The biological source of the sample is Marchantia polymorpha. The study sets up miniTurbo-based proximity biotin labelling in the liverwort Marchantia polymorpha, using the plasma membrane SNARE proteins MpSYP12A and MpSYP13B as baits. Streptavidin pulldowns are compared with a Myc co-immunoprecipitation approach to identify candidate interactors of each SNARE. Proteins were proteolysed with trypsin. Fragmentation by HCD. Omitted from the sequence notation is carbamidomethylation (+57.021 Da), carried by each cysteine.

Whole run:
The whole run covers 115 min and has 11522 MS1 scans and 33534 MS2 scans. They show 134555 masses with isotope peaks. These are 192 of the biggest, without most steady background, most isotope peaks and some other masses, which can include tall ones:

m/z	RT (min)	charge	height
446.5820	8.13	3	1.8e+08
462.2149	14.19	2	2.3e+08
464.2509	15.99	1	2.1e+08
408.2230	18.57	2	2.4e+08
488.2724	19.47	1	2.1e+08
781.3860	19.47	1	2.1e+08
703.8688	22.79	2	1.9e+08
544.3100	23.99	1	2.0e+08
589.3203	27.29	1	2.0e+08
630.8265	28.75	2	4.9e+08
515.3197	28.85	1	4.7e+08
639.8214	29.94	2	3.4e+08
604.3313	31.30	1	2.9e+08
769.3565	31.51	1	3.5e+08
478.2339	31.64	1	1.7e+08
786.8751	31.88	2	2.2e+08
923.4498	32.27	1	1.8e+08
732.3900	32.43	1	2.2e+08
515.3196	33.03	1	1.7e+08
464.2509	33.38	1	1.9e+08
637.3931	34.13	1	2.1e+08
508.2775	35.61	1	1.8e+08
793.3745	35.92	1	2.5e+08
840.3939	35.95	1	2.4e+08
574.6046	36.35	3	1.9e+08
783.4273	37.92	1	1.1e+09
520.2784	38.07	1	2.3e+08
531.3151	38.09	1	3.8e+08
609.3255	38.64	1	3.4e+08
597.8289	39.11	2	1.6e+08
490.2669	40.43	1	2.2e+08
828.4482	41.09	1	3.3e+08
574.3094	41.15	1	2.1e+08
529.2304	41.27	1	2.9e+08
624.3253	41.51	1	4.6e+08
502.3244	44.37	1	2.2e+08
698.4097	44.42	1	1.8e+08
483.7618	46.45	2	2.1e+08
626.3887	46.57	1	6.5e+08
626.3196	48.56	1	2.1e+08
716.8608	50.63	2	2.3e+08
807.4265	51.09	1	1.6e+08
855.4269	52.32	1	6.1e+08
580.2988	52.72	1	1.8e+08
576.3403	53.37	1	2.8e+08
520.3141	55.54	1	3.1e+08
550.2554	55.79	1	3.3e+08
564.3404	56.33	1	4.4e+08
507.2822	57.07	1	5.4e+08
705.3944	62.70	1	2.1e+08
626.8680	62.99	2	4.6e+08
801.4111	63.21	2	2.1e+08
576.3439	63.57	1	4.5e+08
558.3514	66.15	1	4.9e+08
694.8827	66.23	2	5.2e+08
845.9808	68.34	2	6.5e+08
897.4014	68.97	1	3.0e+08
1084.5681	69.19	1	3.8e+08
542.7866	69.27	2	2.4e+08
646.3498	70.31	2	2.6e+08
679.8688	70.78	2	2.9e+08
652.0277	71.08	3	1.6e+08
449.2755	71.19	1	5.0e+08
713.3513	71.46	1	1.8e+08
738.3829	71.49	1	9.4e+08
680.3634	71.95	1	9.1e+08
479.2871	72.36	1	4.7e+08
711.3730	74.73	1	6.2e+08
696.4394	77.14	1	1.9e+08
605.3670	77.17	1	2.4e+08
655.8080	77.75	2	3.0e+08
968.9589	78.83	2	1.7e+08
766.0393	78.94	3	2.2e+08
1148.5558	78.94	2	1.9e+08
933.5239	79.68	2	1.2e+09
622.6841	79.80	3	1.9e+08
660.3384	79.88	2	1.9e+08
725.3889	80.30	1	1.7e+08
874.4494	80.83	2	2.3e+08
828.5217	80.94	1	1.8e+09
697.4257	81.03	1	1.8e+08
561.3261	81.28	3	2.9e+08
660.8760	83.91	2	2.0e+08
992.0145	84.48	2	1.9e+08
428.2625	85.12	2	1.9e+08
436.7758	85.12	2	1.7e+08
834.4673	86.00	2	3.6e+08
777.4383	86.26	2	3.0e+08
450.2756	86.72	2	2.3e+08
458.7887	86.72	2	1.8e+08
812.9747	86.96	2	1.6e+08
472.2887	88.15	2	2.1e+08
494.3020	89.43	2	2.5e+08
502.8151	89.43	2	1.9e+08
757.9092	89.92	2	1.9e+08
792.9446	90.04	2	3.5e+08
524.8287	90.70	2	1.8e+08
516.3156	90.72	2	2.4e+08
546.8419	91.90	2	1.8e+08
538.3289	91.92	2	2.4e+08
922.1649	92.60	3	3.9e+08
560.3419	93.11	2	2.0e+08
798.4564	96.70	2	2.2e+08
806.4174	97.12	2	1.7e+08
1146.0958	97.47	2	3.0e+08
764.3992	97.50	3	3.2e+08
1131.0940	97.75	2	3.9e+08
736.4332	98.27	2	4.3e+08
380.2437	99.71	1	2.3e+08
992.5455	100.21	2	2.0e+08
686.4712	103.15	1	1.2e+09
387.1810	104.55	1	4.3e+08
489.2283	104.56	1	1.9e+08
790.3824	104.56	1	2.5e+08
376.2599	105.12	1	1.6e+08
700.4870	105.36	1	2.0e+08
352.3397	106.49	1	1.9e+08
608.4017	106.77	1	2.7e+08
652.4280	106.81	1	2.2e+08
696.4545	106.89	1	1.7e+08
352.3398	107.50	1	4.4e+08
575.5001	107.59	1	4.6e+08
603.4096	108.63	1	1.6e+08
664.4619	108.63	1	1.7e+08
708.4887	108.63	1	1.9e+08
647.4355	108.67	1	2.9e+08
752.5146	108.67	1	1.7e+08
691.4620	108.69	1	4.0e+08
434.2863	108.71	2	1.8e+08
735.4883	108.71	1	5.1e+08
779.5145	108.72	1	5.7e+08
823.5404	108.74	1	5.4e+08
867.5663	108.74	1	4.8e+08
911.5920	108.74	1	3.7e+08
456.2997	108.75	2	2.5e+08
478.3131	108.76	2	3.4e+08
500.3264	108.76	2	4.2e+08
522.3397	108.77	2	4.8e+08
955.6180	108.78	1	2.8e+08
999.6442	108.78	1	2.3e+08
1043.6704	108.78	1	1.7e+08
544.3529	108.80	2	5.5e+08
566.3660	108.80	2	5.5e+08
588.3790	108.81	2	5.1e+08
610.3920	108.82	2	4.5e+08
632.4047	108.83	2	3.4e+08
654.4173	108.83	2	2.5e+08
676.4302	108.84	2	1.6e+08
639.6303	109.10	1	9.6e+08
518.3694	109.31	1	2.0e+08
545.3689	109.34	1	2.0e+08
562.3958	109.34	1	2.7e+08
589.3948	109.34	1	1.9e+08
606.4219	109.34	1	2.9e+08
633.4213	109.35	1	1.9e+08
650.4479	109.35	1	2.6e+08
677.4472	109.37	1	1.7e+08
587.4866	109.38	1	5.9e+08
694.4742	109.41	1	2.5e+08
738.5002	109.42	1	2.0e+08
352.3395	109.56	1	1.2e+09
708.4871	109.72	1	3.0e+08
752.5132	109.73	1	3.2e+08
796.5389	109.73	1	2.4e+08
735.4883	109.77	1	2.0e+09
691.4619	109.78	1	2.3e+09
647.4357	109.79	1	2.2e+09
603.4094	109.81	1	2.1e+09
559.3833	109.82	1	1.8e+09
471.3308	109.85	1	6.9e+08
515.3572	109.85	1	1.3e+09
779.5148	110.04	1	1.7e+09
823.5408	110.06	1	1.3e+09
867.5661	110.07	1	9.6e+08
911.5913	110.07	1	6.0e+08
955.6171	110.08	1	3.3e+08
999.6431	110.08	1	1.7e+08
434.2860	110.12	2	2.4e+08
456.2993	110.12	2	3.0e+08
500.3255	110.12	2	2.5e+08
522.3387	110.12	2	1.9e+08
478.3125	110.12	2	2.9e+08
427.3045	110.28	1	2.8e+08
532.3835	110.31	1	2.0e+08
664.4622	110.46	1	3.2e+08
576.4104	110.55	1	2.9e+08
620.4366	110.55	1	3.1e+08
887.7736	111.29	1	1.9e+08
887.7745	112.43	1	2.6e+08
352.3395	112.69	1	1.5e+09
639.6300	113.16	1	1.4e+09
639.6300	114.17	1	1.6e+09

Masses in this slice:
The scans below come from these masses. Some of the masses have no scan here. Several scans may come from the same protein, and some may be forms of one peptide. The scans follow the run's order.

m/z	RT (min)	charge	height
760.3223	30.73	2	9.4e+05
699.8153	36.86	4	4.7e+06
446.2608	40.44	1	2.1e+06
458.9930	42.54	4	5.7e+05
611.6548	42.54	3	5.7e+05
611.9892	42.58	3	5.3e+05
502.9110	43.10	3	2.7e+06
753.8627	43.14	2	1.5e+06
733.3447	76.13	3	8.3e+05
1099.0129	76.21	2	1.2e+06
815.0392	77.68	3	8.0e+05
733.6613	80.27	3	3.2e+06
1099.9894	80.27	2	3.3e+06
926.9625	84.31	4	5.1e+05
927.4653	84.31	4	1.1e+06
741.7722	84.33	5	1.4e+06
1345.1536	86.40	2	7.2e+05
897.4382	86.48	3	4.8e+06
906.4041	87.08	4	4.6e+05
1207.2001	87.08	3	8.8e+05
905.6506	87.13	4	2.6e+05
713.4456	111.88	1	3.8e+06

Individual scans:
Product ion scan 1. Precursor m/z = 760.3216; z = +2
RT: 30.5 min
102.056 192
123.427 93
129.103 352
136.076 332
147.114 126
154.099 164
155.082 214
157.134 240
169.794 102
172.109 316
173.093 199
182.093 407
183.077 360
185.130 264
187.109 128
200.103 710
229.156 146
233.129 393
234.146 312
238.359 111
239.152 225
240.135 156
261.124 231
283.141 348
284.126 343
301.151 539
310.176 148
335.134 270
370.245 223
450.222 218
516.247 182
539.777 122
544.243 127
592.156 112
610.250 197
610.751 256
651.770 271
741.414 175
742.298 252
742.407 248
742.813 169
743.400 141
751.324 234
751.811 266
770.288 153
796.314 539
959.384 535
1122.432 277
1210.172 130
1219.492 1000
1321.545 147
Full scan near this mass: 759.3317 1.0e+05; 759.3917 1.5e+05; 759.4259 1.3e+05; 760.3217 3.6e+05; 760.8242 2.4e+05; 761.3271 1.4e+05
What each peak is:
147.11 → y1 +K
234.15 → y2 +S
450.22 → y4 +SE
796.31 → y7 +GCE
959.38 → y8 +Y
1122.43 → y9 +Y
1219.49 → y10 +P
610.25 → y10++
200.10 → b2 +QA
301.15 → b3 +T
129.10 → y1-H2O
651.77 → y11-H2O++
182.09 → b2-H2O
183.08 → b2-NH3
283.14 → b3-H2O
284.13 → b3-NH3
544.24 → b5-NH3
172.11 → a2
751.32 → precursor-H2O++
751.81 → precursor-NH3++
155.08 → internal AT-H2O
173.09 → internal AT
233.13 → internal PY-CO
261.12 → internal PY
770.29 → internal PYYGCE
102.06 → imm(E)
136.08 → imm(Y)
610.75 → y10++ 13C
Likeliest peptide: QATPYYGCESESK
P(correct): 0.99
From: Uncharacterized protein (Mp_1g22270, A0AAF6AT26)

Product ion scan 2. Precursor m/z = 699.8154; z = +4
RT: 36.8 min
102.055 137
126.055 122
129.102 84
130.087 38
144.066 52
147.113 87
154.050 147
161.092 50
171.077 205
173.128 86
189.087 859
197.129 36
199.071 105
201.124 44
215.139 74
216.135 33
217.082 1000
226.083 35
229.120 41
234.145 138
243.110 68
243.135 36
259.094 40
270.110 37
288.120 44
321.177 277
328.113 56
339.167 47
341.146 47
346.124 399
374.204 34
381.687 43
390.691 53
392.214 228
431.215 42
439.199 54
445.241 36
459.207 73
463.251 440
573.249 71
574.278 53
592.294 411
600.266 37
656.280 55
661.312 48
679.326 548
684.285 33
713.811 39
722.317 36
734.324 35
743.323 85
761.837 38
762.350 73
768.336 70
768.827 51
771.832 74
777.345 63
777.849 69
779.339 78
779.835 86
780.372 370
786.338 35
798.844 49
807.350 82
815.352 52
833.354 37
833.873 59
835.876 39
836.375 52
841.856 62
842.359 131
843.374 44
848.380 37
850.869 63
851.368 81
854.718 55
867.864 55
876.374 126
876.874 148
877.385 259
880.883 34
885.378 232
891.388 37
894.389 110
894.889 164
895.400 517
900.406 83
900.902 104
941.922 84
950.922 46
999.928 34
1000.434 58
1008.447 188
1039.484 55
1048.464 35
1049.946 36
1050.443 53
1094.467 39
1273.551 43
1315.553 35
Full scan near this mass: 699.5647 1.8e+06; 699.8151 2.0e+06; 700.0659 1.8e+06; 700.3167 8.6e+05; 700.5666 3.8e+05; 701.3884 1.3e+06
What each peak is:
147.11 → y1 +K
234.15 → y2 +S
321.18 → y3 +S
161.09 → y3++
392.21 → y4 +A
463.25 → y5 +A
592.29 → y6 +E
679.33 → y7 +S
780.37 → y8 +T
390.69 → y8++
895.40 → y9 +D
217.08 → b2 +SE
346.12 → b3 +E
459.21 → b4 +L
573.25 → b5 +N
1273.55 → b12
771.83 → b15++ +PGD
807.35 → b16++ +A
850.87 → b17++ +S
894.39 → b18++ +S
950.92 → b19++ +L
1008.45 → b20++ +D
129.10 → y1-H2O
130.09 → y1-NH3
216.14 → y2-H2O
374.20 → y4-H2O
445.24 → y5-H2O
574.28 → y6-H2O
661.31 → y7-H2O
381.69 → y8-H2O++
877.39 → y9-H2O
439.20 → y9-H2O++
199.07 → b2-H2O
328.11 → b3-H2O
684.29 → b6-NH3
798.84 → b16-NH3++
841.86 → b17-H2O++
842.36 → b17-NH3++
885.38 → b18-H2O++
941.92 → b19-H2O++
999.93 → b20-NH3++
1050.44 → b21-NH3++
189.09 → a2
431.22 → a4
173.13 → internal SL-CO
201.12 → internal SL
215.14 → internal EL-CO
229.12 → internal LD
243.11 → internal NQ
243.14 → internal EL
259.09 → internal EE
270.11 → internal PGD
288.12 → internal SEA
341.15 → internal PGDA
102.06 → imm(E)
851.37 → b17++ 13C
894.89 → b18++ 13C
1000.43 → b20-NH3++ 13C
Likeliest peptide: SEELNQGSGPHHPGDASSLDTSEAASSK with an M+1 precursor
P(correct): 0.99
From: Uncharacterized protein (Mp_1g22270, A0AAF6AT26)

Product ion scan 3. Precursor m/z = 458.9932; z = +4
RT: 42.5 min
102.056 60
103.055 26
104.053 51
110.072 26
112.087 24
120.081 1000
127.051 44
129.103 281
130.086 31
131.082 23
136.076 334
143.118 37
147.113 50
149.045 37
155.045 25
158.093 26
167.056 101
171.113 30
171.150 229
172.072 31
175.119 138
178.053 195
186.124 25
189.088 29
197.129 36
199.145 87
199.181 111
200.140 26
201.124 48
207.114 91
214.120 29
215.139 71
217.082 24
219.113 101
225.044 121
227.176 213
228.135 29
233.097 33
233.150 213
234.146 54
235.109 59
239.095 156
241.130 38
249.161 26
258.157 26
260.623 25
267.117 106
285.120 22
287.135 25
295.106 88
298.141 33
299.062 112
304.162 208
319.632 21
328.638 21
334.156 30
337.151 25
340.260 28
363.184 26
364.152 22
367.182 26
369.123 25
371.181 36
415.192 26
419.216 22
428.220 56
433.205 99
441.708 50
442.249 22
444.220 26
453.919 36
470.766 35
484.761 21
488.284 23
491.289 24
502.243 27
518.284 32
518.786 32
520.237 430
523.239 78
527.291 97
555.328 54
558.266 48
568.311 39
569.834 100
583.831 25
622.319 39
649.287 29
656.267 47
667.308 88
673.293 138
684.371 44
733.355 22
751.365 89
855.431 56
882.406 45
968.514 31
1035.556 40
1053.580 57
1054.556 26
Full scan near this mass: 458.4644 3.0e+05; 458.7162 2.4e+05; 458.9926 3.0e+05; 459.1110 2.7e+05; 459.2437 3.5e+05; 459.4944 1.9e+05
What each peak is:
175.12 → y1 +R
304.16 → y2 +E
433.21 → y3 +E
520.24 → y4 +S
260.62 → y4++
667.31 → y5 +F
334.16 → y5++
199.15 → b2 +VV
1053.58 → b10
527.29 → b10++
583.83 → b11++ +I
158.09 → y1-NH3
287.14 → y2-NH3
415.19 → y3-H2O
1035.56 → b10-H2O
518.28 → b10-H2O++
171.15 → a2
364.15 → internal FSE
102.06 → imm(E)
112.09 → imm(R-NH3)
120.08 → imm(F)
518.79 → b10-H2O++ 13C
Likeliest peptide: VVKEARPEGSIFSEER
P(correct): 0.90
From: Uncharacterized protein (Mp_1g22270, A0AAF6AT26)
Likely also present: TREGNDLYMEMKESK, 4+, precursor 458.46. Ions: y1 147.11, y2 234.15, b2 258.16, b4 444.22, b5 558.27, b6 673.29, y6 751.37, y7 882.41

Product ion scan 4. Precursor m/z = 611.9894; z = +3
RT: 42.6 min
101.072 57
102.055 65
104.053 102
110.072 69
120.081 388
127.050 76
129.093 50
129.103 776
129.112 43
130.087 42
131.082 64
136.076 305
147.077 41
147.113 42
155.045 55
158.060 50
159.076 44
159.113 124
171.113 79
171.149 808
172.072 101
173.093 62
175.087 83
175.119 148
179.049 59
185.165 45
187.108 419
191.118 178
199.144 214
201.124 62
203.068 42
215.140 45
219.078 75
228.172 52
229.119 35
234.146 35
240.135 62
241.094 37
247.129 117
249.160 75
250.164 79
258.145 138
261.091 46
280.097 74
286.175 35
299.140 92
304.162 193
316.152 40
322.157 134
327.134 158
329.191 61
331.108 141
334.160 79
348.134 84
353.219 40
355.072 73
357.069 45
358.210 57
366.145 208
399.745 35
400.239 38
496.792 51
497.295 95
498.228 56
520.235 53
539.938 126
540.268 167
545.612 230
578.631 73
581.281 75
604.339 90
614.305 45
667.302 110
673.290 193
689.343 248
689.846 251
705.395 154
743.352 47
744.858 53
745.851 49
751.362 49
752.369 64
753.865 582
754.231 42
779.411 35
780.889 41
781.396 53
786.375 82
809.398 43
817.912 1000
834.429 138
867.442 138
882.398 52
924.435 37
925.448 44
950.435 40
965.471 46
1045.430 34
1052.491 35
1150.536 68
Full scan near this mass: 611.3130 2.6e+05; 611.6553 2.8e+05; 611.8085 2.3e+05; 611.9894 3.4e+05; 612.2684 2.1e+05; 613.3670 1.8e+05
What each peak is:
175.12 → y1 +R
304.16 → y2 +E
520.24 → y4 +SE
667.30 → y5 +F
334.16 → y5++
924.44 → y8 +GSI
1150.54 → y10 +PE
689.34 → y12++ +AR
753.87 → y13++ +E
817.91 → y14++ +K
545.61 → y14+++
867.44 → y15++ +V
578.63 → y15+++
199.14 → b2 +VV
744.86 → y13-H2O++
809.40 → y14-NH3++
171.15 → a2
240.14 → internal GSI-H2O
258.15 → internal GSI
102.06 → imm(E)
120.08 → imm(F)
129.11 → imm(R)
689.85 → y12++ 13C
Likeliest peptide: VVKEARPEGSIFSEER with an M+1 precursor
P(correct): 0.99
From: Uncharacterized protein (Mp_1g22270, A0AAF6AT26)

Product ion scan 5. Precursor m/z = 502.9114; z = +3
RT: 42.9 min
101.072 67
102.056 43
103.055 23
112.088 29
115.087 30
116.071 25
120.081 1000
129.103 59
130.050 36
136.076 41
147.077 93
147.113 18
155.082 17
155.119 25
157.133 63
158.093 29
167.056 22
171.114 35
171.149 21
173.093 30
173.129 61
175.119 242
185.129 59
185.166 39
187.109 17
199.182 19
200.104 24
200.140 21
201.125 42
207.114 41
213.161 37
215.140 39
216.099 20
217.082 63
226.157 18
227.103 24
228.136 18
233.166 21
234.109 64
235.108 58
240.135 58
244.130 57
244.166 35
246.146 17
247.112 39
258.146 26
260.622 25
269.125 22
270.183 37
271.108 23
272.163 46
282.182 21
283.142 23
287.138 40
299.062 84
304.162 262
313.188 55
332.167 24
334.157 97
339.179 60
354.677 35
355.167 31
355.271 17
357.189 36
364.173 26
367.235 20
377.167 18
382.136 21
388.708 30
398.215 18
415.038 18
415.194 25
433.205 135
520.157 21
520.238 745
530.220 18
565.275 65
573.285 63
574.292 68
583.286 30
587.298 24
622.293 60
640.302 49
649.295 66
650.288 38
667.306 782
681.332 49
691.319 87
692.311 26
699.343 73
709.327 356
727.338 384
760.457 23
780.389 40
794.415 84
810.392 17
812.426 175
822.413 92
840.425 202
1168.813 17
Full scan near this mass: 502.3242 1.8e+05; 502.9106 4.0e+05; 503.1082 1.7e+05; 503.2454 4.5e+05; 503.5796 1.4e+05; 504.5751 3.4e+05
Compared with scan 3, the neutral mass is about 326.23 Da lighter. Recurring here: that scan's y1, y2, y3, y4, y4++, y5 and y5++. Moved by the same mass, divided by the ion's charge: scan 3's b10 to 727.34 (b7 here), b10++ to 364.17 (b7++ here).
What each peak is:
175.12 → y1 +R
304.16 → y2 +E
433.21 → y3 +E
520.24 → y4 +S
260.62 → y4++
667.31 → y5 +F
334.16 → y5++
780.39 → y6 +I
357.19 → b3 +EAR
583.29 → b5 +PE
640.30 → b6 +G
727.34 → b7 +S
364.17 → b7++
840.43 → b8 +I
158.09 → y1-NH3
287.14 → y2-NH3
415.19 → y3-H2O
649.30 → y5-H2O
339.18 → b3-H2O
565.28 → b5-H2O
283.14 → b5-H2O++
622.29 → b6-H2O
709.33 → b7-H2O
355.17 → b7-H2O++
822.41 → b8-H2O
102.06 → a1
173.09 → a2
699.34 → a7
812.43 → a8
173.13 → internal SI-CO
201.13 → internal SI
207.11 → internal FS-CO
217.08 → internal SE
227.10 → internal PE
235.11 → internal FS
240.14 → internal GSI-H2O
258.15 → internal GSI
112.09 → imm(R-NH3)
120.08 → imm(F)
Likeliest peptide: EARPEGSIFSEER
P(correct): 0.99
From: Uncharacterized protein (Mp_1g22270, A0AAF6AT26)

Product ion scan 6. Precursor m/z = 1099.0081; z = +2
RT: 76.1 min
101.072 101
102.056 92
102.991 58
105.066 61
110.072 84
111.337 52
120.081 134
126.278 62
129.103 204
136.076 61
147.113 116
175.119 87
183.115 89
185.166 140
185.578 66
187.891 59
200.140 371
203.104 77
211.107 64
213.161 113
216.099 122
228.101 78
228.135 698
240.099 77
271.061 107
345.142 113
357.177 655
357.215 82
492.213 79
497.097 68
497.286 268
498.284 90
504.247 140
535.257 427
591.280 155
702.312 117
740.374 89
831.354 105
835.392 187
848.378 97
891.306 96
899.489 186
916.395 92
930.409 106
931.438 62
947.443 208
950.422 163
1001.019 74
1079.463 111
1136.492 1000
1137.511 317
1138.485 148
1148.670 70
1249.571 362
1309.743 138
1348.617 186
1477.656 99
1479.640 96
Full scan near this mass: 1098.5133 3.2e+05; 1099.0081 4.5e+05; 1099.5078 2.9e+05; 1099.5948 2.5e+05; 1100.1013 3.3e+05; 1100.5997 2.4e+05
What each peak is:
147.11 → y1 +K
535.26 → y4 +CEV
835.39 → y7 +SNV
950.42 → y8 +D
1079.46 → y9 +E
1136.49 → y10 +G
1249.57 → y11 +I
1348.62 → y12 +V
1477.66 → y13 +E
228.14 → b2 +NL
357.18 → b3 +E
504.25 → b4 +F
591.28 → b5 +S
848.38 → b7 +QE
947.44 → b8 +V
129.10 → y1-H2O
357.22 → y3-H2O
211.11 → b2-NH3
702.31 → b6-NH3
831.35 → b7-NH3
930.41 → b8-NH3
200.14 → a2
185.17 → internal VI-CO
213.16 → internal VI
216.10 → internal SQ
345.14 → internal SQE
101.07 → imm(Q)
102.06 → imm(E)
120.08 → imm(F)
Likeliest peptide: NLEFSQEVIGEDSNVCEVK with an M+1 precursor
P(correct): 0.99
From: Uncharacterized protein (Mp_1g22270, A0AAF6AT26)

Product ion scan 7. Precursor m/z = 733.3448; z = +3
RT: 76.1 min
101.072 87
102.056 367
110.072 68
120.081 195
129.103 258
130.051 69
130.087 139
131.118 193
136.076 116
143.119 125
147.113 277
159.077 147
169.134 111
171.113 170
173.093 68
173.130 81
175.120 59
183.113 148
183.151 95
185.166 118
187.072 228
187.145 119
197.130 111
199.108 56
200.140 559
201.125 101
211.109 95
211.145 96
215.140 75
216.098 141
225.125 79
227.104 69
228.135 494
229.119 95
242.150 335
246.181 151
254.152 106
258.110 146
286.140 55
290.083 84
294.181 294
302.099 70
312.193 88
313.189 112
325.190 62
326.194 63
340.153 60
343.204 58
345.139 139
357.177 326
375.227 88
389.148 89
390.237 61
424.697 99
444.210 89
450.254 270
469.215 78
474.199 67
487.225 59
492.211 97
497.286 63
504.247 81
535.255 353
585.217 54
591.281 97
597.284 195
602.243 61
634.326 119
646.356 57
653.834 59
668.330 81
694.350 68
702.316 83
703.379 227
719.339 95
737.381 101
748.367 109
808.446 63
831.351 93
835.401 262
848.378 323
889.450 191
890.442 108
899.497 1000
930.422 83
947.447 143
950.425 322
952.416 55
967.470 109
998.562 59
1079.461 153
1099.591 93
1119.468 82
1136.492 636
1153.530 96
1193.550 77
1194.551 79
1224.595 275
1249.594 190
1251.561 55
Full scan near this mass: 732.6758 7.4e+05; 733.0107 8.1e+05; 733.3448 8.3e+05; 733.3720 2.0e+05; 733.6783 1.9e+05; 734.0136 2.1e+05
What each peak is:
147.11 → y1 +K
246.18 → y2 +V
375.23 → y3 +E
535.26 → y4 +C
634.33 → y5 +V
748.37 → y6 +N
835.40 → y7 +S
950.43 → y8 +D
1079.46 → y9 +E
1136.49 → y10 +G
1249.59 → y11 +I
228.14 → b2 +NL
357.18 → b3 +E
504.25 → b4 +F
591.28 → b5 +S
719.34 → b6 +Q
848.38 → b7 +E
947.45 → b8 +V
129.10 → y1-H2O
130.09 → y1-NH3
1119.47 → y10-NH3
211.11 → b2-NH3
340.15 → b3-NH3
487.23 → b4-NH3
702.32 → b6-NH3
831.35 → b7-NH3
930.42 → b8-NH3
200.14 → a2
302.10 → internal GED
345.14 → internal SQE
389.15 → internal VCE
444.21 → internal SQEV
492.21 → internal EFSQ
101.07 → imm(Q)
102.06 → imm(E)
120.08 → imm(F)
Likeliest peptide: NLEFSQEVIGEDSNVCEVK with an M+2 precursor
P(correct): 0.99
From: Uncharacterized protein (Mp_1g22270, A0AAF6AT26)

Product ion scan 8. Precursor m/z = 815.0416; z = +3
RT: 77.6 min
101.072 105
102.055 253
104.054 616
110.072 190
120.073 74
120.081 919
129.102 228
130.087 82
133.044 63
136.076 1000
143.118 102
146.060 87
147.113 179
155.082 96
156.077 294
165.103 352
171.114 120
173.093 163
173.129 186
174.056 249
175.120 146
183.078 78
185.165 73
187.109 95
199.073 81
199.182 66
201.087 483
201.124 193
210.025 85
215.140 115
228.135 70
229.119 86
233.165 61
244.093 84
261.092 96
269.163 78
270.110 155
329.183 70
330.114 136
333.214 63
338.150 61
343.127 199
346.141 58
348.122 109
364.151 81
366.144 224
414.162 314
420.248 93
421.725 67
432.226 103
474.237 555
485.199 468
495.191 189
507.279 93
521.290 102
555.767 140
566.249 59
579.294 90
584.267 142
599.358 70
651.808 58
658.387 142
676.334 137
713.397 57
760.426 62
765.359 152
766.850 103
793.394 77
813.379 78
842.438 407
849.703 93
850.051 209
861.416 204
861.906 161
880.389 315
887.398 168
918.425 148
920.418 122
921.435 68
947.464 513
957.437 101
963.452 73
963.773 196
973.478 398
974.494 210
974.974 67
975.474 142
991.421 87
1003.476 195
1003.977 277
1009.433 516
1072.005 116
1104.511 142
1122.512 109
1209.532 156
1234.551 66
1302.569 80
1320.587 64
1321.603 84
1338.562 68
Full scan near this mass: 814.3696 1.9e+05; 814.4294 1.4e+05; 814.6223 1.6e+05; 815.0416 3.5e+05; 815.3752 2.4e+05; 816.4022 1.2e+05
What each peak is:
147.11 → y1 +K
333.21 → y3 +SV
420.25 → y4 +S
521.29 → y5 +T
765.36 → y7 +DE
880.39 → y8 +D
1009.43 → y9 +E
1122.51 → y10 +L
1209.53 → y11 +S
599.36 → b5
713.40 → b6 +N
842.44 → b7 +E
421.73 → b7++
973.48 → b8 +M
1104.51 → b9 +M
1320.59 → b11 +ES
129.10 → y1-H2O
130.09 → y1-NH3
991.42 → y9-H2O
1302.57 → b11-H2O
330.11 → internal MES-H2O
348.12 → internal MES
102.06 → imm(E)
104.05 → imm(M)
Likeliest peptide: SRILENEMMESLEDDETSSVK with an M+1 precursor
P(correct): 0.99
From: Uncharacterized protein (Mp_1g22270, A0AAF6AT26)

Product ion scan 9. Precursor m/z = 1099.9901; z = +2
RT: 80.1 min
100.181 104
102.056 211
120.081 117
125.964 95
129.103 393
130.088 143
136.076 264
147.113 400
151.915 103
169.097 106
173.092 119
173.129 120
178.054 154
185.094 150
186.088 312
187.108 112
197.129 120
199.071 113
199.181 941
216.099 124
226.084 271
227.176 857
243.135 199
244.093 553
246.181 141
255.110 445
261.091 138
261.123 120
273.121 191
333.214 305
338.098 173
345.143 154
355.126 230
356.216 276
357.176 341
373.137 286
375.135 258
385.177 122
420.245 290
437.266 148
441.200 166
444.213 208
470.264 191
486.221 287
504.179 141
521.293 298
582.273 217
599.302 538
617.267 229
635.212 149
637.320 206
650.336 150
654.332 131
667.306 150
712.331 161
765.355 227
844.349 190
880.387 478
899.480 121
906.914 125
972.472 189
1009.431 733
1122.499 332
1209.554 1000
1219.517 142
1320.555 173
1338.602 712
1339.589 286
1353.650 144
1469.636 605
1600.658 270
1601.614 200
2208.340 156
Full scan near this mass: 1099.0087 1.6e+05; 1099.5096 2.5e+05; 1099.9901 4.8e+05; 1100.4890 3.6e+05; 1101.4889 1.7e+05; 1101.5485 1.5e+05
What each peak is:
147.11 → y1 +K
246.18 → y2 +V
333.21 → y3 +S
420.25 → y4 +S
521.29 → y5 +T
650.34 → y6 +E
765.36 → y7 +D
880.39 → y8 +D
1009.43 → y9 +E
1122.50 → y10 +L
1209.55 → y11 +S
1338.60 → y12 +E
1469.64 → y13 +M
1600.66 → y14 +M
227.18 → b2 +IL
356.22 → b3 +E
470.26 → b4 +N
599.30 → b5 +E
129.10 → y1-H2O
130.09 → y1-NH3
1320.56 → y12-H2O
582.27 → b5-NH3
712.33 → b6-H2O
844.35 → b7-NH3
199.18 → a2
169.10 → internal SV-H2O
187.11 → internal SV
216.10 → internal EN-CO
226.08 → internal EN-H2O
243.14 → internal LE
244.09 → internal EN
261.09 → internal EM
355.13 → internal ENE-H2O
357.18 → internal LEN
373.14 → internal ENE
375.14 → internal NEM
486.22 → internal LENE
504.18 → internal ENEM
102.06 → imm(E)
Likeliest peptide: ILENEMMESLEDDETSSVK
P(correct): 0.99
From: Uncharacterized protein (Mp_1g22270, A0AAF6AT26)

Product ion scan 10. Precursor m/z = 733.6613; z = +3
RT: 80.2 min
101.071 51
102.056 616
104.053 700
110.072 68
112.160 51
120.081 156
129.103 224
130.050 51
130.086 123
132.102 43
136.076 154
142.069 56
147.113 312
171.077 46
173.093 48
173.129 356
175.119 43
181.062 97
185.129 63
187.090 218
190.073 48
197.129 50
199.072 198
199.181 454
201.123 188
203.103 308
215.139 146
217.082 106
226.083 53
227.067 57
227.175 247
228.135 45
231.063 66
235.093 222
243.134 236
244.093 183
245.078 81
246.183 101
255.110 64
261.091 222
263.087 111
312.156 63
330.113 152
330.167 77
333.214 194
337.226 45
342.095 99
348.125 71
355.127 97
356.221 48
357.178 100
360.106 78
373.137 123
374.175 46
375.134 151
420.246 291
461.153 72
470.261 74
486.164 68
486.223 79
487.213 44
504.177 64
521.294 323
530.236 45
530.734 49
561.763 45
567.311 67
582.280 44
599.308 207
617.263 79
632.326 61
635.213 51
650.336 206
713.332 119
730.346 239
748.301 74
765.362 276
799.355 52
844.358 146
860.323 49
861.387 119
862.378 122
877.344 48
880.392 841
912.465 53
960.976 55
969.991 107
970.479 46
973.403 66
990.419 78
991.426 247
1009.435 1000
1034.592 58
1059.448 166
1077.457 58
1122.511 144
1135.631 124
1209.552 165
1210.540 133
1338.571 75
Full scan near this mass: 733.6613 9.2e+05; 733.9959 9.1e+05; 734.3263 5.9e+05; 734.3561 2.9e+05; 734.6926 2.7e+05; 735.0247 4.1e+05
The same neutral mass as scan 9, at another charge and at about the same time. The peaks in common include that scan's y4, y5, y6, y7, y8, y9, y10 and y11.
What each peak is:
147.11 → y1 +K
246.18 → y2 +V
333.21 → y3 +S
420.25 → y4 +S
521.29 → y5 +T
650.34 → y6 +E
765.36 → y7 +D
880.39 → y8 +D
1009.44 → y9 +E
1122.51 → y10 +L
561.76 → y10++
1209.55 → y11 +S
227.18 → b2 +IL
356.22 → b3 +E
470.26 → b4 +N
599.31 → b5 +E
730.35 → b6 +M
861.39 → b7 +M
1077.46 → b9 +ES
129.10 → y1-H2O
130.09 → y1-NH3
632.33 → y6-H2O
862.38 → y8-H2O
991.43 → y9-H2O
582.28 → b5-NH3
844.36 → b7-NH3
973.40 → b8-NH3
1059.45 → b9-H2O
199.18 → a2
173.13 → internal SL-CO
199.07 → internal ES-H2O
201.12 → internal SL
215.14 → internal LE-CO
217.08 → internal ES
226.08 → internal EN-H2O
227.07 → internal ED-H2O
231.06 → internal DD
235.09 → internal MM-CO
243.13 → internal LE
244.09 → internal EN
245.08 → internal ED
261.09 → internal EM
263.09 → internal MM
312.16 → internal ESL-H2O
330.11 → internal MES-H2O
330.17 → internal ESL
342.10 → internal EDD-H2O
348.13 → internal MES
355.13 → internal ENE-H2O
357.18 → internal LEN
360.11 → internal EDD
373.14 → internal ENE
375.13 → internal NEM
461.15 → internal DDET
486.22 → internal LENE
504.18 → internal ENEM
102.06 → imm(E)
104.05 → imm(M)
Likeliest peptide: ILENEMMESLEDDETSSVK
P(correct): 0.99
From: Uncharacterized protein (Mp_1g22270, A0AAF6AT26)

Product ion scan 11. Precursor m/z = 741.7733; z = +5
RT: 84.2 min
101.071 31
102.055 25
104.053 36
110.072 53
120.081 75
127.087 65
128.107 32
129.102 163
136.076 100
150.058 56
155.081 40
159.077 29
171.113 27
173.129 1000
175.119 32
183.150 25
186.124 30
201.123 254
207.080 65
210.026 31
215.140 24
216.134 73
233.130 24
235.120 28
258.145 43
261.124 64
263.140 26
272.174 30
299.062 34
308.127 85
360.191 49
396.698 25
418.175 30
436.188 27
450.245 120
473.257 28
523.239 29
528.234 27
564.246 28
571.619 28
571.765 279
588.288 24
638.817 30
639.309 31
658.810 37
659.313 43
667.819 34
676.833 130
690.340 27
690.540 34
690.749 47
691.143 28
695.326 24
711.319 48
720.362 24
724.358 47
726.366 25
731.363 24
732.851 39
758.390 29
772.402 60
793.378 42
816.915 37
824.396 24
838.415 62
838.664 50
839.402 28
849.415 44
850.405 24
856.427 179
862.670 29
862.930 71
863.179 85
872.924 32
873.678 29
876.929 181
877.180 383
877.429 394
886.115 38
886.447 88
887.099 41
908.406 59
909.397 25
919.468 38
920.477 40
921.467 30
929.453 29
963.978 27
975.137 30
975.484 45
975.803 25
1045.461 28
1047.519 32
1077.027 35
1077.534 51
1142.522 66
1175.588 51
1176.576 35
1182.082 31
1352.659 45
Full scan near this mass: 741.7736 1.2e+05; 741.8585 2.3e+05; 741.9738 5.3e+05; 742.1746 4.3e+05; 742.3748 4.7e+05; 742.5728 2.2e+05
What each peak is:
175.12 → y1 +R
450.25 → y4 +FGA
793.38 → y7 +VED
908.41 → y8 +D
1045.46 → y9 +H
523.24 → y9++
1142.52 → y10 +P
571.77 → y10++
1352.66 → y12 +PL
676.83 → y12++
726.37 → y13++ +V
856.43 → y15++ +PY
963.98 → y17++ +SK
724.36 → y19+++ +LM
886.12 → y24+++
690.34 → y31^5
201.12 → b2 +SL
258.15 → b3 +G
920.48 → b9
1047.52 → b29+++
667.82 → y12-H2O++
1077.03 → y19-H2O++
1077.53 → y19-NH3++
173.13 → a2
127.09 → internal GP-CO
155.08 → internal GP
171.11 → internal LG
215.14 → internal TL
216.13 → internal SK
233.13 → internal PY-CO
235.12 → internal PH
261.12 → internal PY
263.14 → internal YV
360.19 → internal PYV
102.06 → imm(E)
104.05 → imm(M)
110.07 → imm(H)
120.08 → imm(F)
136.08 → imm(Y)
690.54 → y31^5 13C
886.45 → y24+++ 13C
Likeliest peptide: SLGPSEVLHEPTADTLMSKPYVPLPHDVEDFGAR
P(correct): 0.90
From: Uncharacterized protein (Mp_1g22270, A0AAF6AT26)

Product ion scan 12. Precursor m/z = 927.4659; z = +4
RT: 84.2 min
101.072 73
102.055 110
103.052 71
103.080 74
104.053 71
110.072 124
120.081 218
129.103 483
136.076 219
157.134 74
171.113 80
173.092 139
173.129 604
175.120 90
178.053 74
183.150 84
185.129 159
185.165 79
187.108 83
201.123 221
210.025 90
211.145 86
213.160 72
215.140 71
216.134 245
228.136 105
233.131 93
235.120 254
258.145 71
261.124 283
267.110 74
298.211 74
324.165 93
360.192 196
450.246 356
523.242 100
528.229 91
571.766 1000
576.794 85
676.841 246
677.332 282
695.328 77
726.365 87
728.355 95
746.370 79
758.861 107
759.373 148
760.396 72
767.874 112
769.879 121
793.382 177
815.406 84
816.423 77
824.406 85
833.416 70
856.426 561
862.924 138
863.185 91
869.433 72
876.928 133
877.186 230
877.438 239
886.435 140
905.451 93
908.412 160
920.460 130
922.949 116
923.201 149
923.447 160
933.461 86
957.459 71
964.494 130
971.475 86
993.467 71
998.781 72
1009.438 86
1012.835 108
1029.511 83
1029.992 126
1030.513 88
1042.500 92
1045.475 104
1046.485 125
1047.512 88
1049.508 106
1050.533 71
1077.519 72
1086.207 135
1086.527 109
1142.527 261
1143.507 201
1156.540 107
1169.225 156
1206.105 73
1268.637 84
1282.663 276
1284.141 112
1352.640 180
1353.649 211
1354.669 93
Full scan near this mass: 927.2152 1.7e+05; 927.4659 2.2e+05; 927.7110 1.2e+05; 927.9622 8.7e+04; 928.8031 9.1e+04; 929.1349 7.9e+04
What each peak is:
175.12 → y1 +R
450.25 → y4 +FGA
793.38 → y7 +VED
908.41 → y8 +D
1045.48 → y9 +H
523.24 → y9++
1142.53 → y10 +P
571.77 → y10++
1352.64 → y12 +PL
676.84 → y12++
726.37 → y13++ +V
856.43 → y15++ +PY
920.46 → y16++ +K
1029.51 → y18++ +MS
876.93 → y32++++
201.12 → b2 +SL
258.15 → b3 +G
1049.51 → b10
767.87 → b15++
824.41 → b16++ +L
933.46 → b18++ +MS
971.48 → b27+++
1047.51 → b29+++ +VE
1077.52 → y19-NH3++
758.86 → b15-H2O++
815.41 → b16-H2O++
173.13 → a2
171.11 → internal LG
173.09 → internal TA
183.15 → internal PL-CO
185.17 → internal VL-CO
211.15 → internal PL
213.16 → internal VL
215.14 → internal TL
216.13 → internal SK
233.13 → internal PY-CO
235.12 → internal PH
261.12 → internal PY
267.11 → internal HE
360.19 → internal PYV
102.06 → imm(E)
104.05 → imm(M)
110.07 → imm(H)
120.08 → imm(F)
136.08 → imm(Y)
877.19 → y32++++ 13C
877.44 → y32++++ 13C2
1046.49 → y9 13C
1353.65 → y12 13C
Likeliest peptide: SLGPSEVLHEPTADTLMSKPYVPLPHDVEDFGAR with an M+2 precursor
P(correct): 0.90
From: Uncharacterized protein (Mp_1g22270, A0AAF6AT26)

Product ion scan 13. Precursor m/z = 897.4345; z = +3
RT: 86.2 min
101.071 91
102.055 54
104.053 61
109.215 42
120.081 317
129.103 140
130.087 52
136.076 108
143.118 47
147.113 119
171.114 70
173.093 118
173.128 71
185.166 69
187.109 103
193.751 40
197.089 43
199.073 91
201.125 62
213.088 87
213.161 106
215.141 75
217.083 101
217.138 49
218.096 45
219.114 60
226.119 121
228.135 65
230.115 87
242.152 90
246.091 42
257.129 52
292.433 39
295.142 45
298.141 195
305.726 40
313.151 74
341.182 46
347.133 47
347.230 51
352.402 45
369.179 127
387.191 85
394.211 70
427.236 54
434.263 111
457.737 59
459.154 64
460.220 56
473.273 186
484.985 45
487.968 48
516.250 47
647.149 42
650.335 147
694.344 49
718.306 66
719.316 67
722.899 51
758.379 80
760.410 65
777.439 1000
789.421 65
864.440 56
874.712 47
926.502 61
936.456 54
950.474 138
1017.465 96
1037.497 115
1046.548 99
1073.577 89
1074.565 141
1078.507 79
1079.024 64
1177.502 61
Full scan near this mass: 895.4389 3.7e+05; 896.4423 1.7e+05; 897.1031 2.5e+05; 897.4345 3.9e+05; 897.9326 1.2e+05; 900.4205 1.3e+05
What each peak is:
147.11 → y1 +K
347.23 → y3 +SL
434.26 → y4 +S
650.34 → y6 +SE
950.47 → y9 +SNV
1037.50 → y10 +S
217.08 → b2 +ES
387.19 → b4 +VA
129.10 → y1-H2O
130.09 → y1-NH3
199.07 → b2-H2O
298.14 → b3-H2O
369.18 → b4-H2O
516.25 → b5-H2O
102.06 → a1
295.14 → internal PQS-H2O
313.15 → internal PQS
460.22 → internal FPQS
101.07 → imm(Q)
120.08 → imm(F)
Likeliest peptide: ESVAFPQSVTLSEEFSSNVSESSLK with an M+2 precursor
P(correct): 0.75
Alternative assignments: ESVAFPQ[Deamidated]SVTLSEEFSSNVSESSLK with an M+1 precursor (0.10)
Deamidation and a 13C precursor both add about 1 Da.
From: Uncharacterized protein (Mp_1g22270, A0AAF6AT26)

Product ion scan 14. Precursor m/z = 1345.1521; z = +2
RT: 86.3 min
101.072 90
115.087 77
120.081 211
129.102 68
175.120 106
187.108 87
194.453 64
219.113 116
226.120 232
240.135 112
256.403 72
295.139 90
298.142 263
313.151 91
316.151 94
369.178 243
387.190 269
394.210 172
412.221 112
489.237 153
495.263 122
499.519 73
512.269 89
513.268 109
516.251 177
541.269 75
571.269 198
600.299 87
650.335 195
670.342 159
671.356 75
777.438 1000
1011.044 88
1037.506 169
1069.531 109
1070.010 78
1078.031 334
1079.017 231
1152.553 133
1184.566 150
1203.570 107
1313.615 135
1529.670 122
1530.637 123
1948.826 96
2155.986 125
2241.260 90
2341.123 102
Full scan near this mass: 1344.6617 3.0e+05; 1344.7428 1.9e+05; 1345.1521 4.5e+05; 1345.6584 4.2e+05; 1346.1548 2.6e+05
What each peak is:
650.34 → y6
1037.51 → y10
1184.57 → y11 +F
1313.62 → y12 +E
1529.67 → y14 +SE
1078.03 → y20++
316.15 → b3 +ESV
387.19 → b4 +A
129.10 → y1-H2O
1069.53 → y20-NH3++
298.14 → b3-H2O
369.18 → b4-H2O
516.25 → b5-H2O
295.14 → internal PQS-H2O
313.15 → internal PQS
412.22 → internal PQSV
513.27 → internal PQSVT
101.07 → imm(Q)
120.08 → imm(F)
Likeliest peptide: ESVAFPQSVTLSEEFSSNVSESSLK with an M+1 precursor
P(correct): 0.90
From: Uncharacterized protein (Mp_1g22270, A0AAF6AT26)

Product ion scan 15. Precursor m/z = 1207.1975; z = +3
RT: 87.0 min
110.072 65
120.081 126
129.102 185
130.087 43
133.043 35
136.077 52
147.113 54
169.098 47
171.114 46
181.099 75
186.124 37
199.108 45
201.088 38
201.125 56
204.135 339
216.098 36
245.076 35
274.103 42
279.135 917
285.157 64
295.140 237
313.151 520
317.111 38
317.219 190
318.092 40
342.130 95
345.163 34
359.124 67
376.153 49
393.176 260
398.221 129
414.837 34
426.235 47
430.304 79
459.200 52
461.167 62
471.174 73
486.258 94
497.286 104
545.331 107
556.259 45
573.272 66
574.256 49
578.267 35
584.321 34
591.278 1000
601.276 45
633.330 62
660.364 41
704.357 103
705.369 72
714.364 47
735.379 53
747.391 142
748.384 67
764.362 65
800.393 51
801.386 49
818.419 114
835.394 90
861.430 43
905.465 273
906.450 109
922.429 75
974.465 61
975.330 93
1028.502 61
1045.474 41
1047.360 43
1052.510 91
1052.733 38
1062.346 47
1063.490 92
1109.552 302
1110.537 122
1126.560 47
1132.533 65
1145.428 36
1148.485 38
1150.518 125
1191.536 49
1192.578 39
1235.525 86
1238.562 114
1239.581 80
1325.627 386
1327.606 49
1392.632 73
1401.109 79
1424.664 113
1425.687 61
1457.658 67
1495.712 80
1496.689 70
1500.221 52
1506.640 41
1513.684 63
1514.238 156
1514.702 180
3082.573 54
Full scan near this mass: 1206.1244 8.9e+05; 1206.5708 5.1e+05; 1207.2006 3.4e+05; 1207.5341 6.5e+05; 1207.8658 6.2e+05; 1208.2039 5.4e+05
What each peak is:
147.11 → y1 +K
204.14 → y2 +G
317.22 → y3 +L
430.30 → y4 +I
545.33 → y5 +D
660.36 → y6 +D
747.39 → y7 +S
818.42 → y8 +A
905.47 → y9 +S
1052.51 → y10 +F
1109.55 → y11 +G
1325.63 → y13 +SE
1424.66 → y14 +V
1495.71 → y15 +A
1235.53 → y24++
486.26 → b4
601.28 → b5 +D
714.36 → b6 +L
861.43 → b7 +F
129.10 → y1-H2O
130.09 → y1-NH3
186.12 → y2-H2O
801.39 → y8-NH3
974.47 → b8-H2O
1132.53 → b10-H2O
201.13 → a2
274.10 → internal EGS
318.09 → internal SDD
342.13 → internal PED
393.18 → internal FSAS
471.17 → internal PEDE
120.08 → imm(F)
133.04 → imm(C(cam))
Likeliest peptide: EVKEDLFMASPEDEGSCAEAVSEGFSASDDILGK
P(correct): 0.90
From: Uncharacterized protein (Mp_1g22270, A0AAF6AT26)

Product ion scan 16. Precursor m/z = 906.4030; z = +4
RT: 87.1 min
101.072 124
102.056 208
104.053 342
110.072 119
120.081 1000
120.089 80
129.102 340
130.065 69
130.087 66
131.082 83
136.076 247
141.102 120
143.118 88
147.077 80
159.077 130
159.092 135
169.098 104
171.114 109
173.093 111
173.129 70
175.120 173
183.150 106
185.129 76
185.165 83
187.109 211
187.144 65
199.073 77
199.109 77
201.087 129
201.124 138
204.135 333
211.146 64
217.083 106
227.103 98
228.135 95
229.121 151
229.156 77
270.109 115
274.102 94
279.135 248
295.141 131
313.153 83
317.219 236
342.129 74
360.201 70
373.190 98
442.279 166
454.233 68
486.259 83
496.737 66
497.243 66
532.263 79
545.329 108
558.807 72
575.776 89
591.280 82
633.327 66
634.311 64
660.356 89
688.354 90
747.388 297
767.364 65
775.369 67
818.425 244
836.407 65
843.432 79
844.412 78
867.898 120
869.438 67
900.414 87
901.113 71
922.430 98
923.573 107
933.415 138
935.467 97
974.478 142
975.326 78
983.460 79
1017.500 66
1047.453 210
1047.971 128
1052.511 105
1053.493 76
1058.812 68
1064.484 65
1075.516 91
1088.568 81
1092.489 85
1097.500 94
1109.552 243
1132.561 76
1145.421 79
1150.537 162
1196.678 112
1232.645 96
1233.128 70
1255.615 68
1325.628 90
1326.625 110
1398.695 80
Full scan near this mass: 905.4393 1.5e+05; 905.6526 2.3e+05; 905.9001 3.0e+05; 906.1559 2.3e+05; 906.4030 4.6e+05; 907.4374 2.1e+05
What each peak is:
204.14 → y2 +GK
317.22 → y3 +L
545.33 → y5 +DI
660.36 → y6 +D
747.39 → y7 +S
818.43 → y8 +A
1052.51 → y10 +FS
1109.55 → y11 +G
1325.63 → y13 +SE
229.12 → b2 +EV
486.26 → b4 +KE
496.74 → b8++
532.26 → b9++ +A
1150.54 → b10 +S
575.78 → b10++
129.10 → y1-H2O
130.09 → y1-NH3
187.11 → y2-NH3
843.43 → b7-H2O
844.41 → b7-NH3
974.48 → b8-H2O
102.06 → a1
201.12 → a2
274.10 → internal EGS
342.13 → internal PED
104.05 → imm(M)
120.08 → imm(F)
497.24 → b8++ 13C
1326.63 → y13 13C
Likeliest peptide: EVKEDLFMASPEDEGSCAEAVSEGFSASDDILGK with an M+3 precursor
P(correct): 0.90
From: Uncharacterized protein (Mp_1g22270, A0AAF6AT26)

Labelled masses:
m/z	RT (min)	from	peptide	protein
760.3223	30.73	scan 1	QATPYYGCESESK	Uncharacterized protein (A0AAF6AT26)
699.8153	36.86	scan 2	SEELNQGSGPHHPGDASSLDTSEAASSK with an M+1 precursor	Uncharacterized protein (A0AAF6AT26)
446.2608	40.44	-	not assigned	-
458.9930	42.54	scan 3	VVKEARPEGSIFSEER	Uncharacterized protein (A0AAF6AT26)
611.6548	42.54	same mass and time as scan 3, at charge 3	VVKEARPEGSIFSEER	Uncharacterized protein (A0AAF6AT26)
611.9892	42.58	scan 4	VVKEARPEGSIFSEER with an M+1 precursor	Uncharacterized protein (A0AAF6AT26)
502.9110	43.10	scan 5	EARPEGSIFSEER	Uncharacterized protein (A0AAF6AT26)
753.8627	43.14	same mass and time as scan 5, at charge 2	EARPEGSIFSEER	Uncharacterized protein (A0AAF6AT26)
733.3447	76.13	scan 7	NLEFSQEVIGEDSNVCEVK with an M+2 precursor	Uncharacterized protein (A0AAF6AT26)
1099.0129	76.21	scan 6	NLEFSQEVIGEDSNVCEVK with an M+1 precursor	Uncharacterized protein (A0AAF6AT26)
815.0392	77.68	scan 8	SRILENEMMESLEDDETSSVK with an M+1 precursor	Uncharacterized protein (A0AAF6AT26)
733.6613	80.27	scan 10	ILENEMMESLEDDETSSVK	Uncharacterized protein (A0AAF6AT26)
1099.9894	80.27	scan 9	ILENEMMESLEDDETSSVK	Uncharacterized protein (A0AAF6AT26)
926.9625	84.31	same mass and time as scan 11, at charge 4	SLGPSEVLHEPTADTLMSKPYVPLPHDVEDFGAR	Uncharacterized protein (A0AAF6AT26)
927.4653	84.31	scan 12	SLGPSEVLHEPTADTLMSKPYVPLPHDVEDFGAR with an M+2 precursor	Uncharacterized protein (A0AAF6AT26)
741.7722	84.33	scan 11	SLGPSEVLHEPTADTLMSKPYVPLPHDVEDFGAR	Uncharacterized protein (A0AAF6AT26)
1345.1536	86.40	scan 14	ESVAFPQSVTLSEEFSSNVSESSLK with an M+1 precursor	Uncharacterized protein (A0AAF6AT26)
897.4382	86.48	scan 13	ESVAFPQSVTLSEEFSSNVSESSLK with an M+2 precursor (uncertain)	Uncharacterized protein (A0AAF6AT26)
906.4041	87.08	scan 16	EVKEDLFMASPEDEGSCAEAVSEGFSASDDILGK with an M+3 precursor	Uncharacterized protein (A0AAF6AT26)
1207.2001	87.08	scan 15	EVKEDLFMASPEDEGSCAEAVSEGFSASDDILGK	Uncharacterized protein (A0AAF6AT26)
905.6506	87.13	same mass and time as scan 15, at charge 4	EVKEDLFMASPEDEGSCAEAVSEGFSASDDILGK	Uncharacterized protein (A0AAF6AT26)
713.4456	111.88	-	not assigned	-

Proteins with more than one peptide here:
- Scans 1, 2, 3, 4, 5, 6, 7, 8, 9, 10, 11, 12, 13, 14, 15 and 16: 10 peptides of Uncharacterized protein (Mp_1g22270, A0AAF6AT26). These scans cover residues 1469-1502 and 1548-1703 of its 3161 residues.